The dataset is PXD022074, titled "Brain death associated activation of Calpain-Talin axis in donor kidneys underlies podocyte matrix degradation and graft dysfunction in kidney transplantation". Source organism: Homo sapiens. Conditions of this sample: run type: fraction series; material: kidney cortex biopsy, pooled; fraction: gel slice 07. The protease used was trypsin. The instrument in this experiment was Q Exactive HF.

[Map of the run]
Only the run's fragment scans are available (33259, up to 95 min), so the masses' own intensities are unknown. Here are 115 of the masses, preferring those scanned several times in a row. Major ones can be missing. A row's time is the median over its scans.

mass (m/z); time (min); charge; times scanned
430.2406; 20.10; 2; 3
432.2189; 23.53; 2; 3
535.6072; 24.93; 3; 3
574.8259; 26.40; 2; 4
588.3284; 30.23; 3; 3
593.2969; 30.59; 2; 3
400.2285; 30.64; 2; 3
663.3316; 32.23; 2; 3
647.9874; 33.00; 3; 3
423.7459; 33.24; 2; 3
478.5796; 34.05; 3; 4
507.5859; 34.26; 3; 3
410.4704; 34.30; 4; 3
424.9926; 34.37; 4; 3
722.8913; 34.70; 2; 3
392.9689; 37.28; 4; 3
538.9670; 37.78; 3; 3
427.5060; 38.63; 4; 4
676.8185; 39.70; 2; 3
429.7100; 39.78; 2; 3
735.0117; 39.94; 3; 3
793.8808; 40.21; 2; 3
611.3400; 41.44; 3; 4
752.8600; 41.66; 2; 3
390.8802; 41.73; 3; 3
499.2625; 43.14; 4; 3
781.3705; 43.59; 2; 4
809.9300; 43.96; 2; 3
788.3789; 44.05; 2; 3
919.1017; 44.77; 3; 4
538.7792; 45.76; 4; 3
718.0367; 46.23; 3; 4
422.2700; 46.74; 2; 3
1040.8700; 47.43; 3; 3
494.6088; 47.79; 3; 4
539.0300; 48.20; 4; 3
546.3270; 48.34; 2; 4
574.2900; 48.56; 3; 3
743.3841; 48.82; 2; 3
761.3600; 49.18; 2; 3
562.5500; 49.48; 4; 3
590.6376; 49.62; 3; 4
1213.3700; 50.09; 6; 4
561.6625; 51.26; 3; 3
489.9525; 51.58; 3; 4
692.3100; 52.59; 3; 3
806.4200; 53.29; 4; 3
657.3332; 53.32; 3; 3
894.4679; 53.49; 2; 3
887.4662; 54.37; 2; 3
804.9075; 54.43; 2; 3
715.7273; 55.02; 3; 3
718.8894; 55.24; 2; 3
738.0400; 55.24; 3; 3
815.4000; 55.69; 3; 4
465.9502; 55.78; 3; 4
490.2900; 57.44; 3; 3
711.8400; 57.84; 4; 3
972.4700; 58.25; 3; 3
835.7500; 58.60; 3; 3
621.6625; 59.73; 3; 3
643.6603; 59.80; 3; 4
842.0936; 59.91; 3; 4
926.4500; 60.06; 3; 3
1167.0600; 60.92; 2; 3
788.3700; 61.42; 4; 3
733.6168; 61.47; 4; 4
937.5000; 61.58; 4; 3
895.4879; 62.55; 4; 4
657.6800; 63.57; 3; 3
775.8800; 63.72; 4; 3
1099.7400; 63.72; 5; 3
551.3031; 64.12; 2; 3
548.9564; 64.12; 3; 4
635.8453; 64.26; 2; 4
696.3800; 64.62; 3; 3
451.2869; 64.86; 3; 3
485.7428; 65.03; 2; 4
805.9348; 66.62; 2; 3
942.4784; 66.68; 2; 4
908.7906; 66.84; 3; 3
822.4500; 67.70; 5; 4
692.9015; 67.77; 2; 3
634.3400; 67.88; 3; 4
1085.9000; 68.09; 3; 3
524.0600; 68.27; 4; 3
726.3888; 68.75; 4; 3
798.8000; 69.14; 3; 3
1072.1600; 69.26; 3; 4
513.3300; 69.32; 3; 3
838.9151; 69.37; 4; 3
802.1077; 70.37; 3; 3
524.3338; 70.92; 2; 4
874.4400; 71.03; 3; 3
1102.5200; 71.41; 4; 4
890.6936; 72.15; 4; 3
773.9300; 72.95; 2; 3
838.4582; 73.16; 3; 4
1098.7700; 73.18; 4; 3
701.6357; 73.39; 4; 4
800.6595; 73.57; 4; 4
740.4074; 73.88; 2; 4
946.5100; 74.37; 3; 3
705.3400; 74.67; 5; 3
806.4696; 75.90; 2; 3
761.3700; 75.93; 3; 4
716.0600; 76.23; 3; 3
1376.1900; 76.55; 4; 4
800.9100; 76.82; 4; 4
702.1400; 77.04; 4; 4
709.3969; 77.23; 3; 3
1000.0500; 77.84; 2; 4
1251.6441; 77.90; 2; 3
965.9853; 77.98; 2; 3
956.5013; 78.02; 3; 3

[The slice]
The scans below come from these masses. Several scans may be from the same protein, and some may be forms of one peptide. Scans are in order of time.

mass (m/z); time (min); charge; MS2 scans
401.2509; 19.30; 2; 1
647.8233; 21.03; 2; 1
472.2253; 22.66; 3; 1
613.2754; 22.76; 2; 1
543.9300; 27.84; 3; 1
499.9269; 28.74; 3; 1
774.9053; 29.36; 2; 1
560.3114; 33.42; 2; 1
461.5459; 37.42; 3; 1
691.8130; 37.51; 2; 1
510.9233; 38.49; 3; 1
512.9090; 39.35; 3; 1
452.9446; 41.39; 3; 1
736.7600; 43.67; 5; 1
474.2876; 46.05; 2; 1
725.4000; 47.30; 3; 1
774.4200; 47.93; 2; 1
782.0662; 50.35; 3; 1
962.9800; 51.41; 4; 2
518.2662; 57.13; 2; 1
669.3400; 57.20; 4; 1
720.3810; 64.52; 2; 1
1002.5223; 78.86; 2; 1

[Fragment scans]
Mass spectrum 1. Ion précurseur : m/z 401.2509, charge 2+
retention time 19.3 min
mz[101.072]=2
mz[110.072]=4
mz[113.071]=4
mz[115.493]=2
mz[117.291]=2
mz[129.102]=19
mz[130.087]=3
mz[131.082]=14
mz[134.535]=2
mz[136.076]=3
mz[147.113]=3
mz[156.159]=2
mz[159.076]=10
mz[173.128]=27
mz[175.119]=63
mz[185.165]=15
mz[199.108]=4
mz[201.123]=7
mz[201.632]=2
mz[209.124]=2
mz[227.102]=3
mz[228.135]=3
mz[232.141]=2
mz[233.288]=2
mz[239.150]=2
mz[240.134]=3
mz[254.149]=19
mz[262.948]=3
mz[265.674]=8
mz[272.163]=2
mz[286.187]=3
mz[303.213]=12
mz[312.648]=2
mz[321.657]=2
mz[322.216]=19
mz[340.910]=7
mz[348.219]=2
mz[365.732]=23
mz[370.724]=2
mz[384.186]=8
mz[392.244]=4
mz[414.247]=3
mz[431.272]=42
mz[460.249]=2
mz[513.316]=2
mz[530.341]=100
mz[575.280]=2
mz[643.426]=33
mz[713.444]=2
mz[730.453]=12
Putative peptide: ASIVQKR
ID confidence: firm, 99%
Not ruled out: nothing close
From: Spondin-1 (SPON1, Q9HCB6)
Fragment ions: 101.072 is imm(Q); 131.082 is a2; 159.076 is b2; 173.128 is internal-SI-CO; 175.119 is y1; 201.123 is internal-SI; 228.135 is internal-VQ; 254.149 is b3-H2O; 265.674 is y4^2; 272.163 is b3; 286.187 is y2-NH3; 303.213 is y2; 322.216 is y5^2; 365.732 is y6^2; 392.244 is parent-H2O^2; 414.247 is y3-NH3; 431.272 is y3; 513.316 is y4-NH3; 530.341 is y4; 643.426 is y5; 730.453 is y6

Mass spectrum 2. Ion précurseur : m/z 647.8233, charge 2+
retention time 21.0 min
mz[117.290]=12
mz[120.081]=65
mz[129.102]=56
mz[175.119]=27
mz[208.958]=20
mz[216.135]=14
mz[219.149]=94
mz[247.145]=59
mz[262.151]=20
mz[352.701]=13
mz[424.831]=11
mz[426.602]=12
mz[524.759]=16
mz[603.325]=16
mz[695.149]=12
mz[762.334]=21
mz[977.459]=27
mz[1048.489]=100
Putative peptide: FVASKNEQESR
ID confidence: firm, 99%
Not ruled out: nothing close
From: RalBP1-associated Eps domain-containing protein 1 (REPS1, Q96D71)
Fragment ions: 120.081 is imm(F); 175.119 is y1; 216.135 is internal-SK; 219.149 is a2; 247.145 is b2; 262.151 is y2; 524.759 is y9^2; 762.334 is y6; 977.459 is y8; 1048.489 is y9

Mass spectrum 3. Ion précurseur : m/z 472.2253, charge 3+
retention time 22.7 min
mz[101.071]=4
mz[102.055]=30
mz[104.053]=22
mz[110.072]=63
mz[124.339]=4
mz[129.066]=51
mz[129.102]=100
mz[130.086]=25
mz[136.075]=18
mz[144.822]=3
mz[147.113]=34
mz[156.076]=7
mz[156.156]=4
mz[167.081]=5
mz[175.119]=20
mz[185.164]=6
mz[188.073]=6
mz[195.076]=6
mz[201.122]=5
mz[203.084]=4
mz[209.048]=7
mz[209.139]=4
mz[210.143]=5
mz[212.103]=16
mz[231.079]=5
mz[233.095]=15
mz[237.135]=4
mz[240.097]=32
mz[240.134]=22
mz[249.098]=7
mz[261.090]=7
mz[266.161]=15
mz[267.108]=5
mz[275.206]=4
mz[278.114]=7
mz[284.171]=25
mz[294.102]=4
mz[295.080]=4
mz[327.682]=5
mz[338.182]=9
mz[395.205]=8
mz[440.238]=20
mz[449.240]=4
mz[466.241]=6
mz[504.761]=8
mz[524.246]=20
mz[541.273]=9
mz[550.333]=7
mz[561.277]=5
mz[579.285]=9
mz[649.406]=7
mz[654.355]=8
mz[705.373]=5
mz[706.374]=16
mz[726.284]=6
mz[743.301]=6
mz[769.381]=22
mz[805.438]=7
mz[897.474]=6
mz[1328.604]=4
Putative peptide: EQMEKDIQEHK
ID confidence: firm, 99%
Not ruled out: nothing close
From: Disks large homolog 1 (DLG1, Q12959) (or a close relative)
Fragment ions: 101.071 is imm(Q); 102.055 is a1; 104.053 is imm(M); 110.072 is imm(H); 129.102 is y1-H2O; 130.086 is y1-NH3; 147.113 is y1; 233.095 is internal-ME-CO; 240.097 is b2-H2O; 249.098 is internal-EH-H2O; 261.090 is internal-ME; 266.161 is y2-H2O; 267.108 is internal-EH; 284.171 is y2; 327.682 is y5^2; 395.205 is y3-H2O; 440.238 is y7-H2O^2; 449.240 is y7^2; 504.761 is y8-H2O^2; 524.246 is y4-NH3; 541.273 is y4; 579.285 is y9^2; 654.355 is y5; 743.301 is b6-H2O; 769.381 is y6; 897.474 is y7

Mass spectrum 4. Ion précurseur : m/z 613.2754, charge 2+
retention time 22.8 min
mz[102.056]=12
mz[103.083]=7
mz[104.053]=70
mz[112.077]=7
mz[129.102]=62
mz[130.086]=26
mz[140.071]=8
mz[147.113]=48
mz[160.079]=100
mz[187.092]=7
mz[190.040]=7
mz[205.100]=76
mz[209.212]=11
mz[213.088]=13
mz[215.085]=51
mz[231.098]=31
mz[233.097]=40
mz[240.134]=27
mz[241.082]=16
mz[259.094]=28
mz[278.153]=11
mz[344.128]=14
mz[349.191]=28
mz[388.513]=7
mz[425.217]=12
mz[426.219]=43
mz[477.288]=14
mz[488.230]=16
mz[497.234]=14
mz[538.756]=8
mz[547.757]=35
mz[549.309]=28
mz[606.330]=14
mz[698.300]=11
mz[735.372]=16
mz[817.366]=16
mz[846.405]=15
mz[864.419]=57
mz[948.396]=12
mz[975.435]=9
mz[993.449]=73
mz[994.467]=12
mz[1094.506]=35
Putative peptide: MTEEEEKAMK
ID confidence: firm, 99%
Not ruled out: nothing close
From: Sodium/glucose cotransporter 1 (SLC5A1, P13866)
Fragment ions: 102.056 is imm(E); 104.053 is imm(M); 129.102 is y1-H2O; 130.086 is y1-NH3; 147.113 is y1; 205.100 is a2; 213.088 is internal-TE-H2O; 215.085 is b2-H2O; 231.098 is internal-TE; 233.097 is b2; 241.082 is internal-EE-H2O; 259.094 is internal-EE; 278.153 is y2; 344.128 is b3-H2O; 349.191 is y3; 477.288 is y4; 488.230 is y8-H2O^2; 497.234 is y8^2; 538.756 is y9-H2O^2; 547.757 is y9^2; 606.330 is y5; 735.372 is y6; 846.405 is y7-H2O; 864.419 is y7; 948.396 is b8; 975.435 is y8-H2O; 993.449 is y8; 1094.506 is y9

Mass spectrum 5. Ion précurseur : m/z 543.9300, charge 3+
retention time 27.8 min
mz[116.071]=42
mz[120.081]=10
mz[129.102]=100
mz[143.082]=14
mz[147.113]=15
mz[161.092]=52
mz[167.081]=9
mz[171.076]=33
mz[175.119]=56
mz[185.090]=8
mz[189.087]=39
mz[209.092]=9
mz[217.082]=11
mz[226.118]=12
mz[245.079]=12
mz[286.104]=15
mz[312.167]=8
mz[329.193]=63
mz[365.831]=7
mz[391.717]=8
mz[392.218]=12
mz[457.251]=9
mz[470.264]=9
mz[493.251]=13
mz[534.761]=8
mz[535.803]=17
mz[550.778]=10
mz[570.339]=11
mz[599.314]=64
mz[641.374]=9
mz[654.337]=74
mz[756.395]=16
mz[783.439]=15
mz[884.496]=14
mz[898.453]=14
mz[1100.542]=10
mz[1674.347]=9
Putative peptide: STDEPSEKDALQPGR
ID confidence: firm, 99%
Not ruled out: nothing close
From: Fructose-1,6-bisphosphatase 1 (FBP1, P09467)
Fragment ions: 161.092 is a2; 167.081 is internal-PS-H2O; 171.076 is b2-H2O; 175.119 is y1; 185.090 is internal-PS; 189.087 is b2; 217.082 is internal-TD; 226.118 is internal-QP; 245.079 is internal-DE; 286.104 is b3-H2O; 312.167 is y3-NH3; 329.193 is y3; 457.251 is y4; 570.339 is y5; 599.314 is y11^2; 641.374 is y6; 756.395 is y7; 884.496 is y8

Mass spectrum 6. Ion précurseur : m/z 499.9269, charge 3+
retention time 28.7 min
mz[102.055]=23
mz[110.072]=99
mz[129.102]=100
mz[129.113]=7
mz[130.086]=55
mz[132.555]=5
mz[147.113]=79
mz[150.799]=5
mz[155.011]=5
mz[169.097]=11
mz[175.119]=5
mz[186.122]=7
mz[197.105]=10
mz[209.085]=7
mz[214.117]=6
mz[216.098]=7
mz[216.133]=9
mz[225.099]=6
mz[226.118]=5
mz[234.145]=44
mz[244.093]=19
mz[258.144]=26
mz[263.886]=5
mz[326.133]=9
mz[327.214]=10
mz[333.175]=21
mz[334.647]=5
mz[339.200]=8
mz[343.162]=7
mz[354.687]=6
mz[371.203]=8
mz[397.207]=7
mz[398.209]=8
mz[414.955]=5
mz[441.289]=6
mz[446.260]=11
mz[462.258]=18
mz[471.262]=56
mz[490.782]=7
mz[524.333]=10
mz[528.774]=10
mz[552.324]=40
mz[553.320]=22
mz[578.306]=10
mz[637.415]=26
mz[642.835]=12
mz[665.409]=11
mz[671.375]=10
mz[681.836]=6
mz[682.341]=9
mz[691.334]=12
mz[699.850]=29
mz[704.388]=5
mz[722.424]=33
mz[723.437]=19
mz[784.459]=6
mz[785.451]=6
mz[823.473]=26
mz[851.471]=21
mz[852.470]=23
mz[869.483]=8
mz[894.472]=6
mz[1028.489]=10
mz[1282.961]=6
Putative peptide: VNEVDVRDVTHSK
ID confidence: firm, 99%
Not ruled out: nothing close
From: Disks large homolog 1 (DLG1, Q12959)
Fragment ions: 102.055 is imm(E); 110.072 is imm(H); 129.102 is y1-H2O; 129.113 is imm(R); 130.086 is y1-NH3; 147.113 is y1; 186.122 is a2; 197.105 is internal-HS-CO; 214.117 is b2; 216.098 is internal-NE-CO; 216.133 is y2-H2O; 225.099 is internal-HS; 234.145 is y2; 244.093 is internal-NE; 326.133 is b3-NH3; 343.162 is b3; 371.203 is y3; 462.258 is y8-H2O^2; 471.262 is y8^2; 528.774 is y9^2; 578.306 is y10^2; 642.835 is y11^2; 691.334 is y12-NH3^2; 699.850 is y12^2
Probably co-isolated: GRLPQLGEK, 2+, precursor 499.29. Ions: 327.214 is b3; 333.175 is y3; 446.260 is y4; 552.324 is b5; 665.409 is b6; 671.375 is y6; 784.459 is y7; 851.471 is b8

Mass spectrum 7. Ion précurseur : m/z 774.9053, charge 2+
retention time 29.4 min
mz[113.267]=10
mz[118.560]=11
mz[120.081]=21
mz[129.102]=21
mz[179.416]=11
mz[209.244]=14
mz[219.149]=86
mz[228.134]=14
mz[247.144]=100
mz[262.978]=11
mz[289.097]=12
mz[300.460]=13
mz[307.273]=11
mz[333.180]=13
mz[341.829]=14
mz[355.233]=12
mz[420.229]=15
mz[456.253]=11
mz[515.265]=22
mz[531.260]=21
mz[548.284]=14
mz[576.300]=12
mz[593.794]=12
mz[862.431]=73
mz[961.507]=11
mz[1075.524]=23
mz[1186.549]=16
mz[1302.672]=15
Putative peptide: FVVQNVSAQKDGEK
ID confidence: good, 90%
Not ruled out: nothing close
From: Heat shock protein 105 kDa (HSPH1, Q92598)
Fragment ions: 120.081 is imm(F); 129.102 is y1-H2O; 219.149 is a2; 228.134 is internal-VQ; 247.144 is b2; 333.180 is y3; 456.253 is b4-H2O; 576.300 is y5; 593.794 is y11-NH3^2; 862.431 is y8; 961.507 is y9; 1075.524 is y10; 1186.549 is y11-NH3; 1302.672 is y12

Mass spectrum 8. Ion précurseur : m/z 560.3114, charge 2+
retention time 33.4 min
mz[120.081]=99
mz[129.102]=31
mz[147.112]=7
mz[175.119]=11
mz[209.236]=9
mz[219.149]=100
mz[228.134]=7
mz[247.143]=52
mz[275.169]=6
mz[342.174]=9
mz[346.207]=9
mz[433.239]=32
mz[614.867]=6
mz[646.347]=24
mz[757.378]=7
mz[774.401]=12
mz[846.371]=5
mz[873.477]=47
Against scan 7, the neutral mass is about 429.19 Da lighter. Shared peaks include that scan's b2. Shifted by that mass: that scan's y5 to 147.112 (y1 here), y8 to 433.239 (y4 here), y10 to 646.347 (y6 here), y12 to 873.477 (y8 here).
Putative peptide: FVVQNVSAQK
ID confidence: firm, 99%
Not ruled out: nothing close
From: Heat shock protein 105 kDa (HSPH1, Q92598)
Fragment ions: 120.081 is imm(F); 129.102 is y1-H2O; 147.112 is y1; 219.149 is a2; 228.134 is internal-VQ; 247.143 is b2; 275.169 is y2; 342.174 is internal-VQN; 346.207 is b3; 433.239 is y4; 646.347 is y6; 757.378 is b7-NH3; 774.401 is b7; 873.477 is y8

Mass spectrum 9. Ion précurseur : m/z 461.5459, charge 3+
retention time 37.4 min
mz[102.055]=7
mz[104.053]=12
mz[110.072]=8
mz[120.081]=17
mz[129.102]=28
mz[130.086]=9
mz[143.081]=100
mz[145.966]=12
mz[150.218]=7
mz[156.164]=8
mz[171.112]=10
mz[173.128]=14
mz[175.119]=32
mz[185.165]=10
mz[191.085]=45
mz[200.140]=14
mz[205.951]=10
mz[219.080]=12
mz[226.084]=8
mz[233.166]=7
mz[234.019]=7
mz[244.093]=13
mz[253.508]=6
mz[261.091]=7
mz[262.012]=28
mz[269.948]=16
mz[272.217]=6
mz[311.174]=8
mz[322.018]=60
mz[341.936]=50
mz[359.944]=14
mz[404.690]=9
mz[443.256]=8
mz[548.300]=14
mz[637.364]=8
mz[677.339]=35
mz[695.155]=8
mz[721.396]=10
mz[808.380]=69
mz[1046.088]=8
Putative peptide: SMENIMEMNKR
ID confidence: firm, 99%
Not ruled out: nothing close
From: Disks large homolog 1 (DLG1, Q12959)
Fragment ions: 102.055 is imm(E); 104.053 is imm(M); 175.119 is y1; 191.085 is a2; 219.080 is b2; 404.690 is y6^2; 548.300 is y4; 677.339 is y5; 808.380 is y6

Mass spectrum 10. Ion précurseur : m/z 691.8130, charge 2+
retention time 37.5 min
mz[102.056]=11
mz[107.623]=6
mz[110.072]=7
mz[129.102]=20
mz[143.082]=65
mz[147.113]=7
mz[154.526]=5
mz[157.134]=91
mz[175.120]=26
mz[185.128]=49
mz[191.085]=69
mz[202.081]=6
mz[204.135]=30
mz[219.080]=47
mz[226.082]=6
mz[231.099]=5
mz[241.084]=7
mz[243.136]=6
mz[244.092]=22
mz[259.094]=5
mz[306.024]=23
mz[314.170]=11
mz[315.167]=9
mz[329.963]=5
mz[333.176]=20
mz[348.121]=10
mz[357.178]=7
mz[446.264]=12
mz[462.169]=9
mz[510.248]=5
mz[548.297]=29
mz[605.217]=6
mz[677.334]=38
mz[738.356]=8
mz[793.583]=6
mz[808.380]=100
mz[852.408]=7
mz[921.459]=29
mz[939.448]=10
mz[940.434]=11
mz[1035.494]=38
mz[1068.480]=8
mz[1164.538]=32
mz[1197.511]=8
Same neutral mass as scan 9, in a different charge state and at about the same time. The peaks in common include scan 9's b2, y1, y4, y5 and y6.
Putative peptide: SMENIMEMNKR
ID confidence: firm, 99%
Not ruled out: nothing close
From: Disks large homolog 1 (DLG1, Q12959)
Fragment ions: 102.056 is imm(E); 175.120 is y1; 191.085 is a2; 219.080 is b2; 226.082 is internal-EN-H2O; 244.092 is internal-EN; 348.121 is b3; 357.178 is internal-ENI; 462.169 is b4; 548.297 is y4; 677.334 is y5; 808.380 is y6; 921.459 is y7; 1035.494 is y8; 1164.538 is y9

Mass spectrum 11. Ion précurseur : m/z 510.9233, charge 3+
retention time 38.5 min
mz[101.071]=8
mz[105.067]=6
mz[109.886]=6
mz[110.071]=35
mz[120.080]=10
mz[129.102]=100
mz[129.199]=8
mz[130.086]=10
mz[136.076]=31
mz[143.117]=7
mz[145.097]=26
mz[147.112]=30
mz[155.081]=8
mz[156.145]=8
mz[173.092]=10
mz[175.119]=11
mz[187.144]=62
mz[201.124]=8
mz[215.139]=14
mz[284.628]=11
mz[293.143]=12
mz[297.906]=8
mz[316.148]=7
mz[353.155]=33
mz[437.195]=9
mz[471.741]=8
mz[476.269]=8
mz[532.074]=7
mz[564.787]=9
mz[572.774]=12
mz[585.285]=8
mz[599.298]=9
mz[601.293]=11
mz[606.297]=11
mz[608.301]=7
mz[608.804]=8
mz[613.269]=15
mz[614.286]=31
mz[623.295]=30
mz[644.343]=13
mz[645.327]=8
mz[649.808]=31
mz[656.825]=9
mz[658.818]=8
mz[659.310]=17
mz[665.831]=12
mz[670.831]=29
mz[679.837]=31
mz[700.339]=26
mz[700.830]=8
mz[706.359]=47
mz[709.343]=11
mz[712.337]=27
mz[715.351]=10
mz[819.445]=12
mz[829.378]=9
Putative peptide: TVDSRLFSFSESR
ID confidence: firm, 99%
Not ruled out: nothing close
From: Dedicator of cytokinesis protein 3 (DOCK3, Q8IZD9)
Fragment ions: 120.080 is imm(F); 175.119 is y1; 201.124 is b2; 316.148 is b3; 564.787 is y9^2; 599.298 is y10-H2O^2; 608.301 is y10^2; 608.804 is y10^2 M+1; 656.825 is y11-H2O^2; 665.831 is y11^2; 706.359 is y12-H2O^2; 712.337 is y6; 715.351 is y12^2; 819.445 is b7

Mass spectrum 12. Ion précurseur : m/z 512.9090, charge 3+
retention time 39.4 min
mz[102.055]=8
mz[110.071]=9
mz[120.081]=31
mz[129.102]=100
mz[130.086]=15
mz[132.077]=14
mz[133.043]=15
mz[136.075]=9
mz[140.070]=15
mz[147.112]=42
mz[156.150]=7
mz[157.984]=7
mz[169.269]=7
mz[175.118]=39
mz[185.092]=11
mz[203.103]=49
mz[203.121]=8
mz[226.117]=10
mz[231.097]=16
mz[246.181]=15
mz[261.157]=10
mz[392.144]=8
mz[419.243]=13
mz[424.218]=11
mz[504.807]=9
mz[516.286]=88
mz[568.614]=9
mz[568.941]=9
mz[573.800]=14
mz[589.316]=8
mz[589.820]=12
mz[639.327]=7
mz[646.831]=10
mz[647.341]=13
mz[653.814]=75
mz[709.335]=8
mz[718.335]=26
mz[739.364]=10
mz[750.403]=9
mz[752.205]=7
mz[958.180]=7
Putative peptide: TEC(cam)DVREVELMR
ID confidence: firm, 99%
Not ruled out: nothing close
From: Coronin-7 (CORO7, P57737)
Fragment ions: 102.055 is imm(E); 133.043 is imm(C(cam)); 175.118 is y1; 203.103 is a2; 231.097 is b2; 419.243 is y3; 516.286 is y8^2; 573.800 is y9^2; 653.814 is y10^2; 709.335 is y11-H2O^2; 718.335 is y11^2

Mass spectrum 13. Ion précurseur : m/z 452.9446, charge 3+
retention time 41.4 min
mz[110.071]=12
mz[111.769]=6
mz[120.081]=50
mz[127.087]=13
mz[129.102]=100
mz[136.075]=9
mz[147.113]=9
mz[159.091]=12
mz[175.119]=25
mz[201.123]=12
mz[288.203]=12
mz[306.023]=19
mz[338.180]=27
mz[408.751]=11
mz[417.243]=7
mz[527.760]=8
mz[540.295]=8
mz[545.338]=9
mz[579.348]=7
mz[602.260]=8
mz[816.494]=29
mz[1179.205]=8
Putative peptide: AKLDISAIKEIR
ID confidence: firm, 98%
Not ruled out: nothing close
From: Inactive phospholipase C-like protein 1 (PLCL1, Q15111)
Fragment ions: 175.119 is y1; 288.203 is y2; 408.751 is y7^2; 417.243 is y3; 545.338 is y4; 579.348 is y10^2; 816.494 is y7

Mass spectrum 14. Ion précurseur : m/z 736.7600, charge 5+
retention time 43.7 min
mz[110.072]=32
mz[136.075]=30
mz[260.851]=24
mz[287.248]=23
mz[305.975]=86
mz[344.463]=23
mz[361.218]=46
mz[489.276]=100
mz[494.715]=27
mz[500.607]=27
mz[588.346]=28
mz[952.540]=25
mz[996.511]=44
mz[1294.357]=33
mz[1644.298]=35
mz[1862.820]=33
Putative peptide: EQMEKDIQEHKFIEAGQYNNHLYGTSVQSVR via the M+1 peak
ID confidence: tentative, 45%
Not ruled out: EQMEKDIQEHKFIEAGQYNN(deam)HLYGTSVQSVR (speculative, 5%); EQMEKDIQEHKFIEAGQYN(deam)NHLYGTSVQSVR (speculative, 5%)
From: Disks large homolog 1 (DLG1, Q12959), if the peptide is right
Fragment ions for the first candidate: 110.072 is imm(H); 136.075 is imm(Y); 361.218 is y3; 489.276 is y4; 588.346 is y5; 996.511 is y9

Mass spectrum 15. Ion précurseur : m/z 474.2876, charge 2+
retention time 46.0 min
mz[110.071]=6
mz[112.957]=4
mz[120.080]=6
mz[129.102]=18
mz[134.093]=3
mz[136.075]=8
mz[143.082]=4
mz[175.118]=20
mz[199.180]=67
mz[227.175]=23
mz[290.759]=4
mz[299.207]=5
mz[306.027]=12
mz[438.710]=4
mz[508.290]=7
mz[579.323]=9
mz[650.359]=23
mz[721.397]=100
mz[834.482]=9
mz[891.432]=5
Putative peptide: LLAAALGYR
ID confidence: firm, 99%
Not ruled out: nothing close
From: DIS3-like exonuclease 2 (DIS3L2, Q8IYB7)
Fragment ions: 136.075 is imm(Y); 143.082 is internal-AA; 175.118 is y1; 199.180 is a2; 227.175 is b2; 508.290 is y4; 579.323 is y5; 650.359 is y6; 721.397 is y7; 834.482 is y8

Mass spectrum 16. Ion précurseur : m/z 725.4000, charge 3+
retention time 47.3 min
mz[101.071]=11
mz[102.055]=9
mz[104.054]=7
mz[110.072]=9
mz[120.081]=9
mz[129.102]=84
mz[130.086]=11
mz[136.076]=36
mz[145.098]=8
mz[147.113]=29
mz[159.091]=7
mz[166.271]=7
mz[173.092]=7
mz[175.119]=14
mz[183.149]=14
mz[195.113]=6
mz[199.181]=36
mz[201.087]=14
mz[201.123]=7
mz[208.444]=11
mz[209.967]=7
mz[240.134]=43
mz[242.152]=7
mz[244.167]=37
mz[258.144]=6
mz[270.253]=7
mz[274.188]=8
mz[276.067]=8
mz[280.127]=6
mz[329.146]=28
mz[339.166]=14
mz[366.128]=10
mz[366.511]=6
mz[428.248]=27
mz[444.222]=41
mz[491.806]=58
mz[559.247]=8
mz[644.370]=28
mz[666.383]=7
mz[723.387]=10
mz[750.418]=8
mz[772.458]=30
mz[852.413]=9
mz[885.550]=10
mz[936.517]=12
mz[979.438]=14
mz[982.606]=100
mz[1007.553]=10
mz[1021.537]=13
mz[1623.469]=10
Putative peptide: EKENLSYDLVPLKNGGVGIK via the M+1 peak
ID confidence: good, 90%
Not ruled out: nothing close
From: Heat shock protein 105 kDa (HSPH1, Q92598)
Fragment ions: 102.055 is a1; 129.102 is y1-H2O; 130.086 is y1-NH3; 136.076 is imm(Y); 147.113 is y1; 201.123 is internal-LS; 240.134 is b2-H2O; 258.144 is b2; 366.128 is internal-SYD; 491.806 is y10^2; 644.370 is y7; 772.458 is y8; 885.550 is y9; 979.438 is b8; 982.606 is y10

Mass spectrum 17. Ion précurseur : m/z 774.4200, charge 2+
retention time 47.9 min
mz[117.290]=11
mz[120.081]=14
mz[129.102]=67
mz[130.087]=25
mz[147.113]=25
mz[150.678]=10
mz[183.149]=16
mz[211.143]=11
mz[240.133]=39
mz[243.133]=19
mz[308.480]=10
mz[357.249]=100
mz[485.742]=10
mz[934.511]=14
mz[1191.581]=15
Putative peptide: EKENLSYDLVPLK
ID confidence: good, 90%
Not ruled out: nothing close
From: Heat shock protein 105 kDa (HSPH1, Q92598)
Fragment ions: 129.102 is y1-H2O; 130.087 is y1-NH3; 147.113 is y1; 183.149 is internal-PL-CO; 211.143 is internal-PL; 240.133 is b2-H2O; 357.249 is y3; 934.511 is y8; 1191.581 is b10

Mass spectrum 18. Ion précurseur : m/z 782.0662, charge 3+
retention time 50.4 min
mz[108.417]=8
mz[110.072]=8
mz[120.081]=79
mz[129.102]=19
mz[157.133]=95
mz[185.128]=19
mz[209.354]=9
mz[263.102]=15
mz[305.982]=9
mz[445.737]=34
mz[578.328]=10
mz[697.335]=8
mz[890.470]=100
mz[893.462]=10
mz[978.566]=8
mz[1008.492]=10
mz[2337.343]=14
Putative peptide: ALFDYDKTKDSGLPSQGLNFK
ID confidence: tentative, 60%
Not ruled out: nothing close
From: Disks large homolog 1 (DLG1, Q12959), if the peptide is right
Fragment ions: 120.081 is imm(F); 129.102 is y1-H2O; 157.133 is a2; 185.128 is b2; 263.102 is internal-FD; 445.737 is y8^2; 578.328 is y5; 890.470 is y8

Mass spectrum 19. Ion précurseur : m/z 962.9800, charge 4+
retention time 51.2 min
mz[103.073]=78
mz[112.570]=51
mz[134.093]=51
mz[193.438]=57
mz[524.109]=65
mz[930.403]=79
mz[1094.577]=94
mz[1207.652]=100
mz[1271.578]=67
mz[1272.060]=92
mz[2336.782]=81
Putative peptide: YRYQDEDTPPQEHISPQITNEVIGPELVHVSEK via the M+1 peak
ID confidence: tentative, 55%
Not ruled out: nothing close
From: Disks large homolog 1 (DLG1, Q12959), if the peptide is right
Fragment ions: 930.403 is b15^2; 1094.577 is y10; 1207.652 is y11; 1271.578 is b21^2

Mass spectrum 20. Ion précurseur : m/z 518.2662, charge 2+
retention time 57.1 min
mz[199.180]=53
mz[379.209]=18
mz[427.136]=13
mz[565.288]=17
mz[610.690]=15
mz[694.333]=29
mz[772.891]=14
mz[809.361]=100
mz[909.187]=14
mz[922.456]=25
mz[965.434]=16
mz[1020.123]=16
Putative peptide: ILDEWFGR
ID confidence: firm, 99%
Not ruled out: nothing close
From: DIS3-like exonuclease 2 (DIS3L2, Q8IYB7)
Fragment ions: 199.180 is a2; 379.209 is y3; 565.288 is y4; 694.333 is y5; 809.361 is y6; 922.456 is y7

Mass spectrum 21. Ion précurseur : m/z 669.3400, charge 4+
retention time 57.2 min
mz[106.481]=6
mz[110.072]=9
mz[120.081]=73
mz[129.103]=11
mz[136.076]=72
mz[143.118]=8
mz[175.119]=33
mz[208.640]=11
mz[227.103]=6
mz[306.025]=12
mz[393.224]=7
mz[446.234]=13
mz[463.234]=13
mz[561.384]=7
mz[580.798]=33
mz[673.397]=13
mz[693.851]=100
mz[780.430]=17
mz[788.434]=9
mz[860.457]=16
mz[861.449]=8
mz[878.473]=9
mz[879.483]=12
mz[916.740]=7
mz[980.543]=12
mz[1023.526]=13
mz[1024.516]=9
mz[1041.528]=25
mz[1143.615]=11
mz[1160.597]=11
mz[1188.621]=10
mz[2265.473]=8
Putative peptide: VGVHIADVSYFVPEGSDLDKVAAER via the M+1 peak
ID confidence: good, 90%
Not ruled out: nothing close
From: DIS3-like exonuclease 2 (DIS3L2, Q8IYB7)
Fragment ions: 110.072 is imm(H); 120.081 is imm(F); 129.103 is a2; 136.076 is imm(Y); 175.119 is y1; 227.103 is internal-PE; 393.224 is b4; 446.234 is y4; 580.798 is y11^2; 673.397 is y6; 693.851 is y13^2; 860.457 is b9-H2O; 878.473 is b9; 879.483 is b9 M+1; 1023.526 is b10-H2O; 1041.528 is b10; 1160.597 is y11

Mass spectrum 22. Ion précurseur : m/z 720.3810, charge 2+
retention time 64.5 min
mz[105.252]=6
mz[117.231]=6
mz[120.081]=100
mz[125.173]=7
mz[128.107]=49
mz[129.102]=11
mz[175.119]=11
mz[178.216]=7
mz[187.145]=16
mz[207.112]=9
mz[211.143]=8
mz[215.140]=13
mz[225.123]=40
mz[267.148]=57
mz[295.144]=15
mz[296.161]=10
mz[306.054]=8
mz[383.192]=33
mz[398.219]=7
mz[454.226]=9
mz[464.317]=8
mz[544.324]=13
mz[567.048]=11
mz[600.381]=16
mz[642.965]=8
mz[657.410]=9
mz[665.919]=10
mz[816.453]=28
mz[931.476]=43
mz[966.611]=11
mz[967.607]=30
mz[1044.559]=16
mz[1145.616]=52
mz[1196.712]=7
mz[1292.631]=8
Putative peptide: FFTLDTDLQALR
ID confidence: firm, 99%
Not ruled out: nothing close
From: Inactive phospholipase C-like protein 1 (PLCL1, Q15111)
Fragment ions: 120.081 is imm(F); 175.119 is y1; 187.145 is internal-TL-CO; 215.140 is internal-TL; 267.148 is a2; 295.144 is b2; 600.381 is y5; 816.453 is y7; 931.476 is y8; 1044.559 is y9; 1145.616 is y10

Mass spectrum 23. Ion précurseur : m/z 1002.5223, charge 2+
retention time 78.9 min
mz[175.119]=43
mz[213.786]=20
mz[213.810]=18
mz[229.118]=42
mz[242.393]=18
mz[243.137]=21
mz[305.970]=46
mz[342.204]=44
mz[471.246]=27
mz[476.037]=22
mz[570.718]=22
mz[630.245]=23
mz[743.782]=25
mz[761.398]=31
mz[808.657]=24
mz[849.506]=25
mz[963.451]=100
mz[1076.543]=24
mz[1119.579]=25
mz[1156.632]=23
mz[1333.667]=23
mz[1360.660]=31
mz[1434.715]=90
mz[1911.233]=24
Putative peptide: DLLEVTSGLISDDIINMR
ID confidence: firm, 99%
Not ruled out: nothing close
From: Nuclear factor NF-kappa-B p105 subunit (NFKB1, P19838)
Fragment ions: 175.119 is y1; 229.118 is b2; 342.204 is b3; 471.246 is b4; 761.398 is y6; 963.451 is y8; 1076.543 is y9; 1333.667 is y12; 1434.715 is y13

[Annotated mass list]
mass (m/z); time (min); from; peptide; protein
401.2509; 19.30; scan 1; ASIVQKR; SPON1
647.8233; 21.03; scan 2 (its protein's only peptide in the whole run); FVASKNEQESR; REPS1 (rests on one peptide)
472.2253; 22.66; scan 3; EQMEKDIQEHK; DLG1 (or a close relative)
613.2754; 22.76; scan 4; MTEEEEKAMK; SLC5A1
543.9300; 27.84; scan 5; STDEPSEKDALQPGR; FBP1
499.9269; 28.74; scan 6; VNEVDVRDVTHSK; DLG1
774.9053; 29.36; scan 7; FVVQNVSAQKDGEK; HSPH1
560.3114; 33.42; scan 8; FVVQNVSAQK; HSPH1
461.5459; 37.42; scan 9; SMENIMEMNKR; DLG1
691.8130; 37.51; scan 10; SMENIMEMNKR; DLG1
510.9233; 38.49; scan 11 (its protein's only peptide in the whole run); TVDSRLFSFSESR; DOCK3 (rests on one peptide)
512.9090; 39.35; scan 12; TEC(cam)DVREVELMR; CORO7
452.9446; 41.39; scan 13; AKLDISAIKEIR; PLCL1
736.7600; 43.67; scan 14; EQMEKDIQEHKFIEAGQYNNHLYGTSVQSVR via the M+1 peak (only a guess); DLG1, if the peptide is right
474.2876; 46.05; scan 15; LLAAALGYR; DIS3L2
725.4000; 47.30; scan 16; EKENLSYDLVPLKNGGVGIK via the M+1 peak; HSPH1
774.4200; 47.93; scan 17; EKENLSYDLVPLK; HSPH1
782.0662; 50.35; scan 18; ALFDYDKTKDSGLPSQGLNFK (uncertain); DLG1, if the peptide is right
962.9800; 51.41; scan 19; YRYQDEDTPPQEHISPQITNEVIGPELVHVSEK via the M+1 peak (uncertain); DLG1, if the peptide is right
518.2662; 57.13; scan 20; ILDEWFGR; DIS3L2
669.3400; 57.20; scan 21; VGVHIADVSYFVPEGSDLDKVAAER via the M+1 peak; DIS3L2
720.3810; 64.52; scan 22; FFTLDTDLQALR; PLCL1
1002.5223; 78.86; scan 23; DLLEVTSGLISDDIINMR; NFKB1

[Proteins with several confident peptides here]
- Scans 3, 6, 9 and 10: 3 peptides of Disks large homolog 1 (DLG1, Q12959). These scans cover residues 279-291, 767-777 and 834-844 of its 904 residues. 1 of the peptides could also come from a close relative. Scans 14, 18 and 19 may belong here too.
- Scans 7, 8, 16 and 17: 4 peptides of Heat shock protein 105 kDa (HSPH1, Q92598). These scans cover residues 83-102 and 462-475 of its 858 residues.
- Scans 13 and 22: 2 peptides of Inactive phospholipase C-like protein 1 (PLCL1, Q15111). These scans cover residues 134-145 and 156-167 of its 1095 residues.
- Scans 15, 20 and 21: 3 peptides of DIS3-like exonuclease 2 (DIS3L2, Q8IYB7). These scans cover residues 406-430, 476-483 and 714-722 of its 885 residues.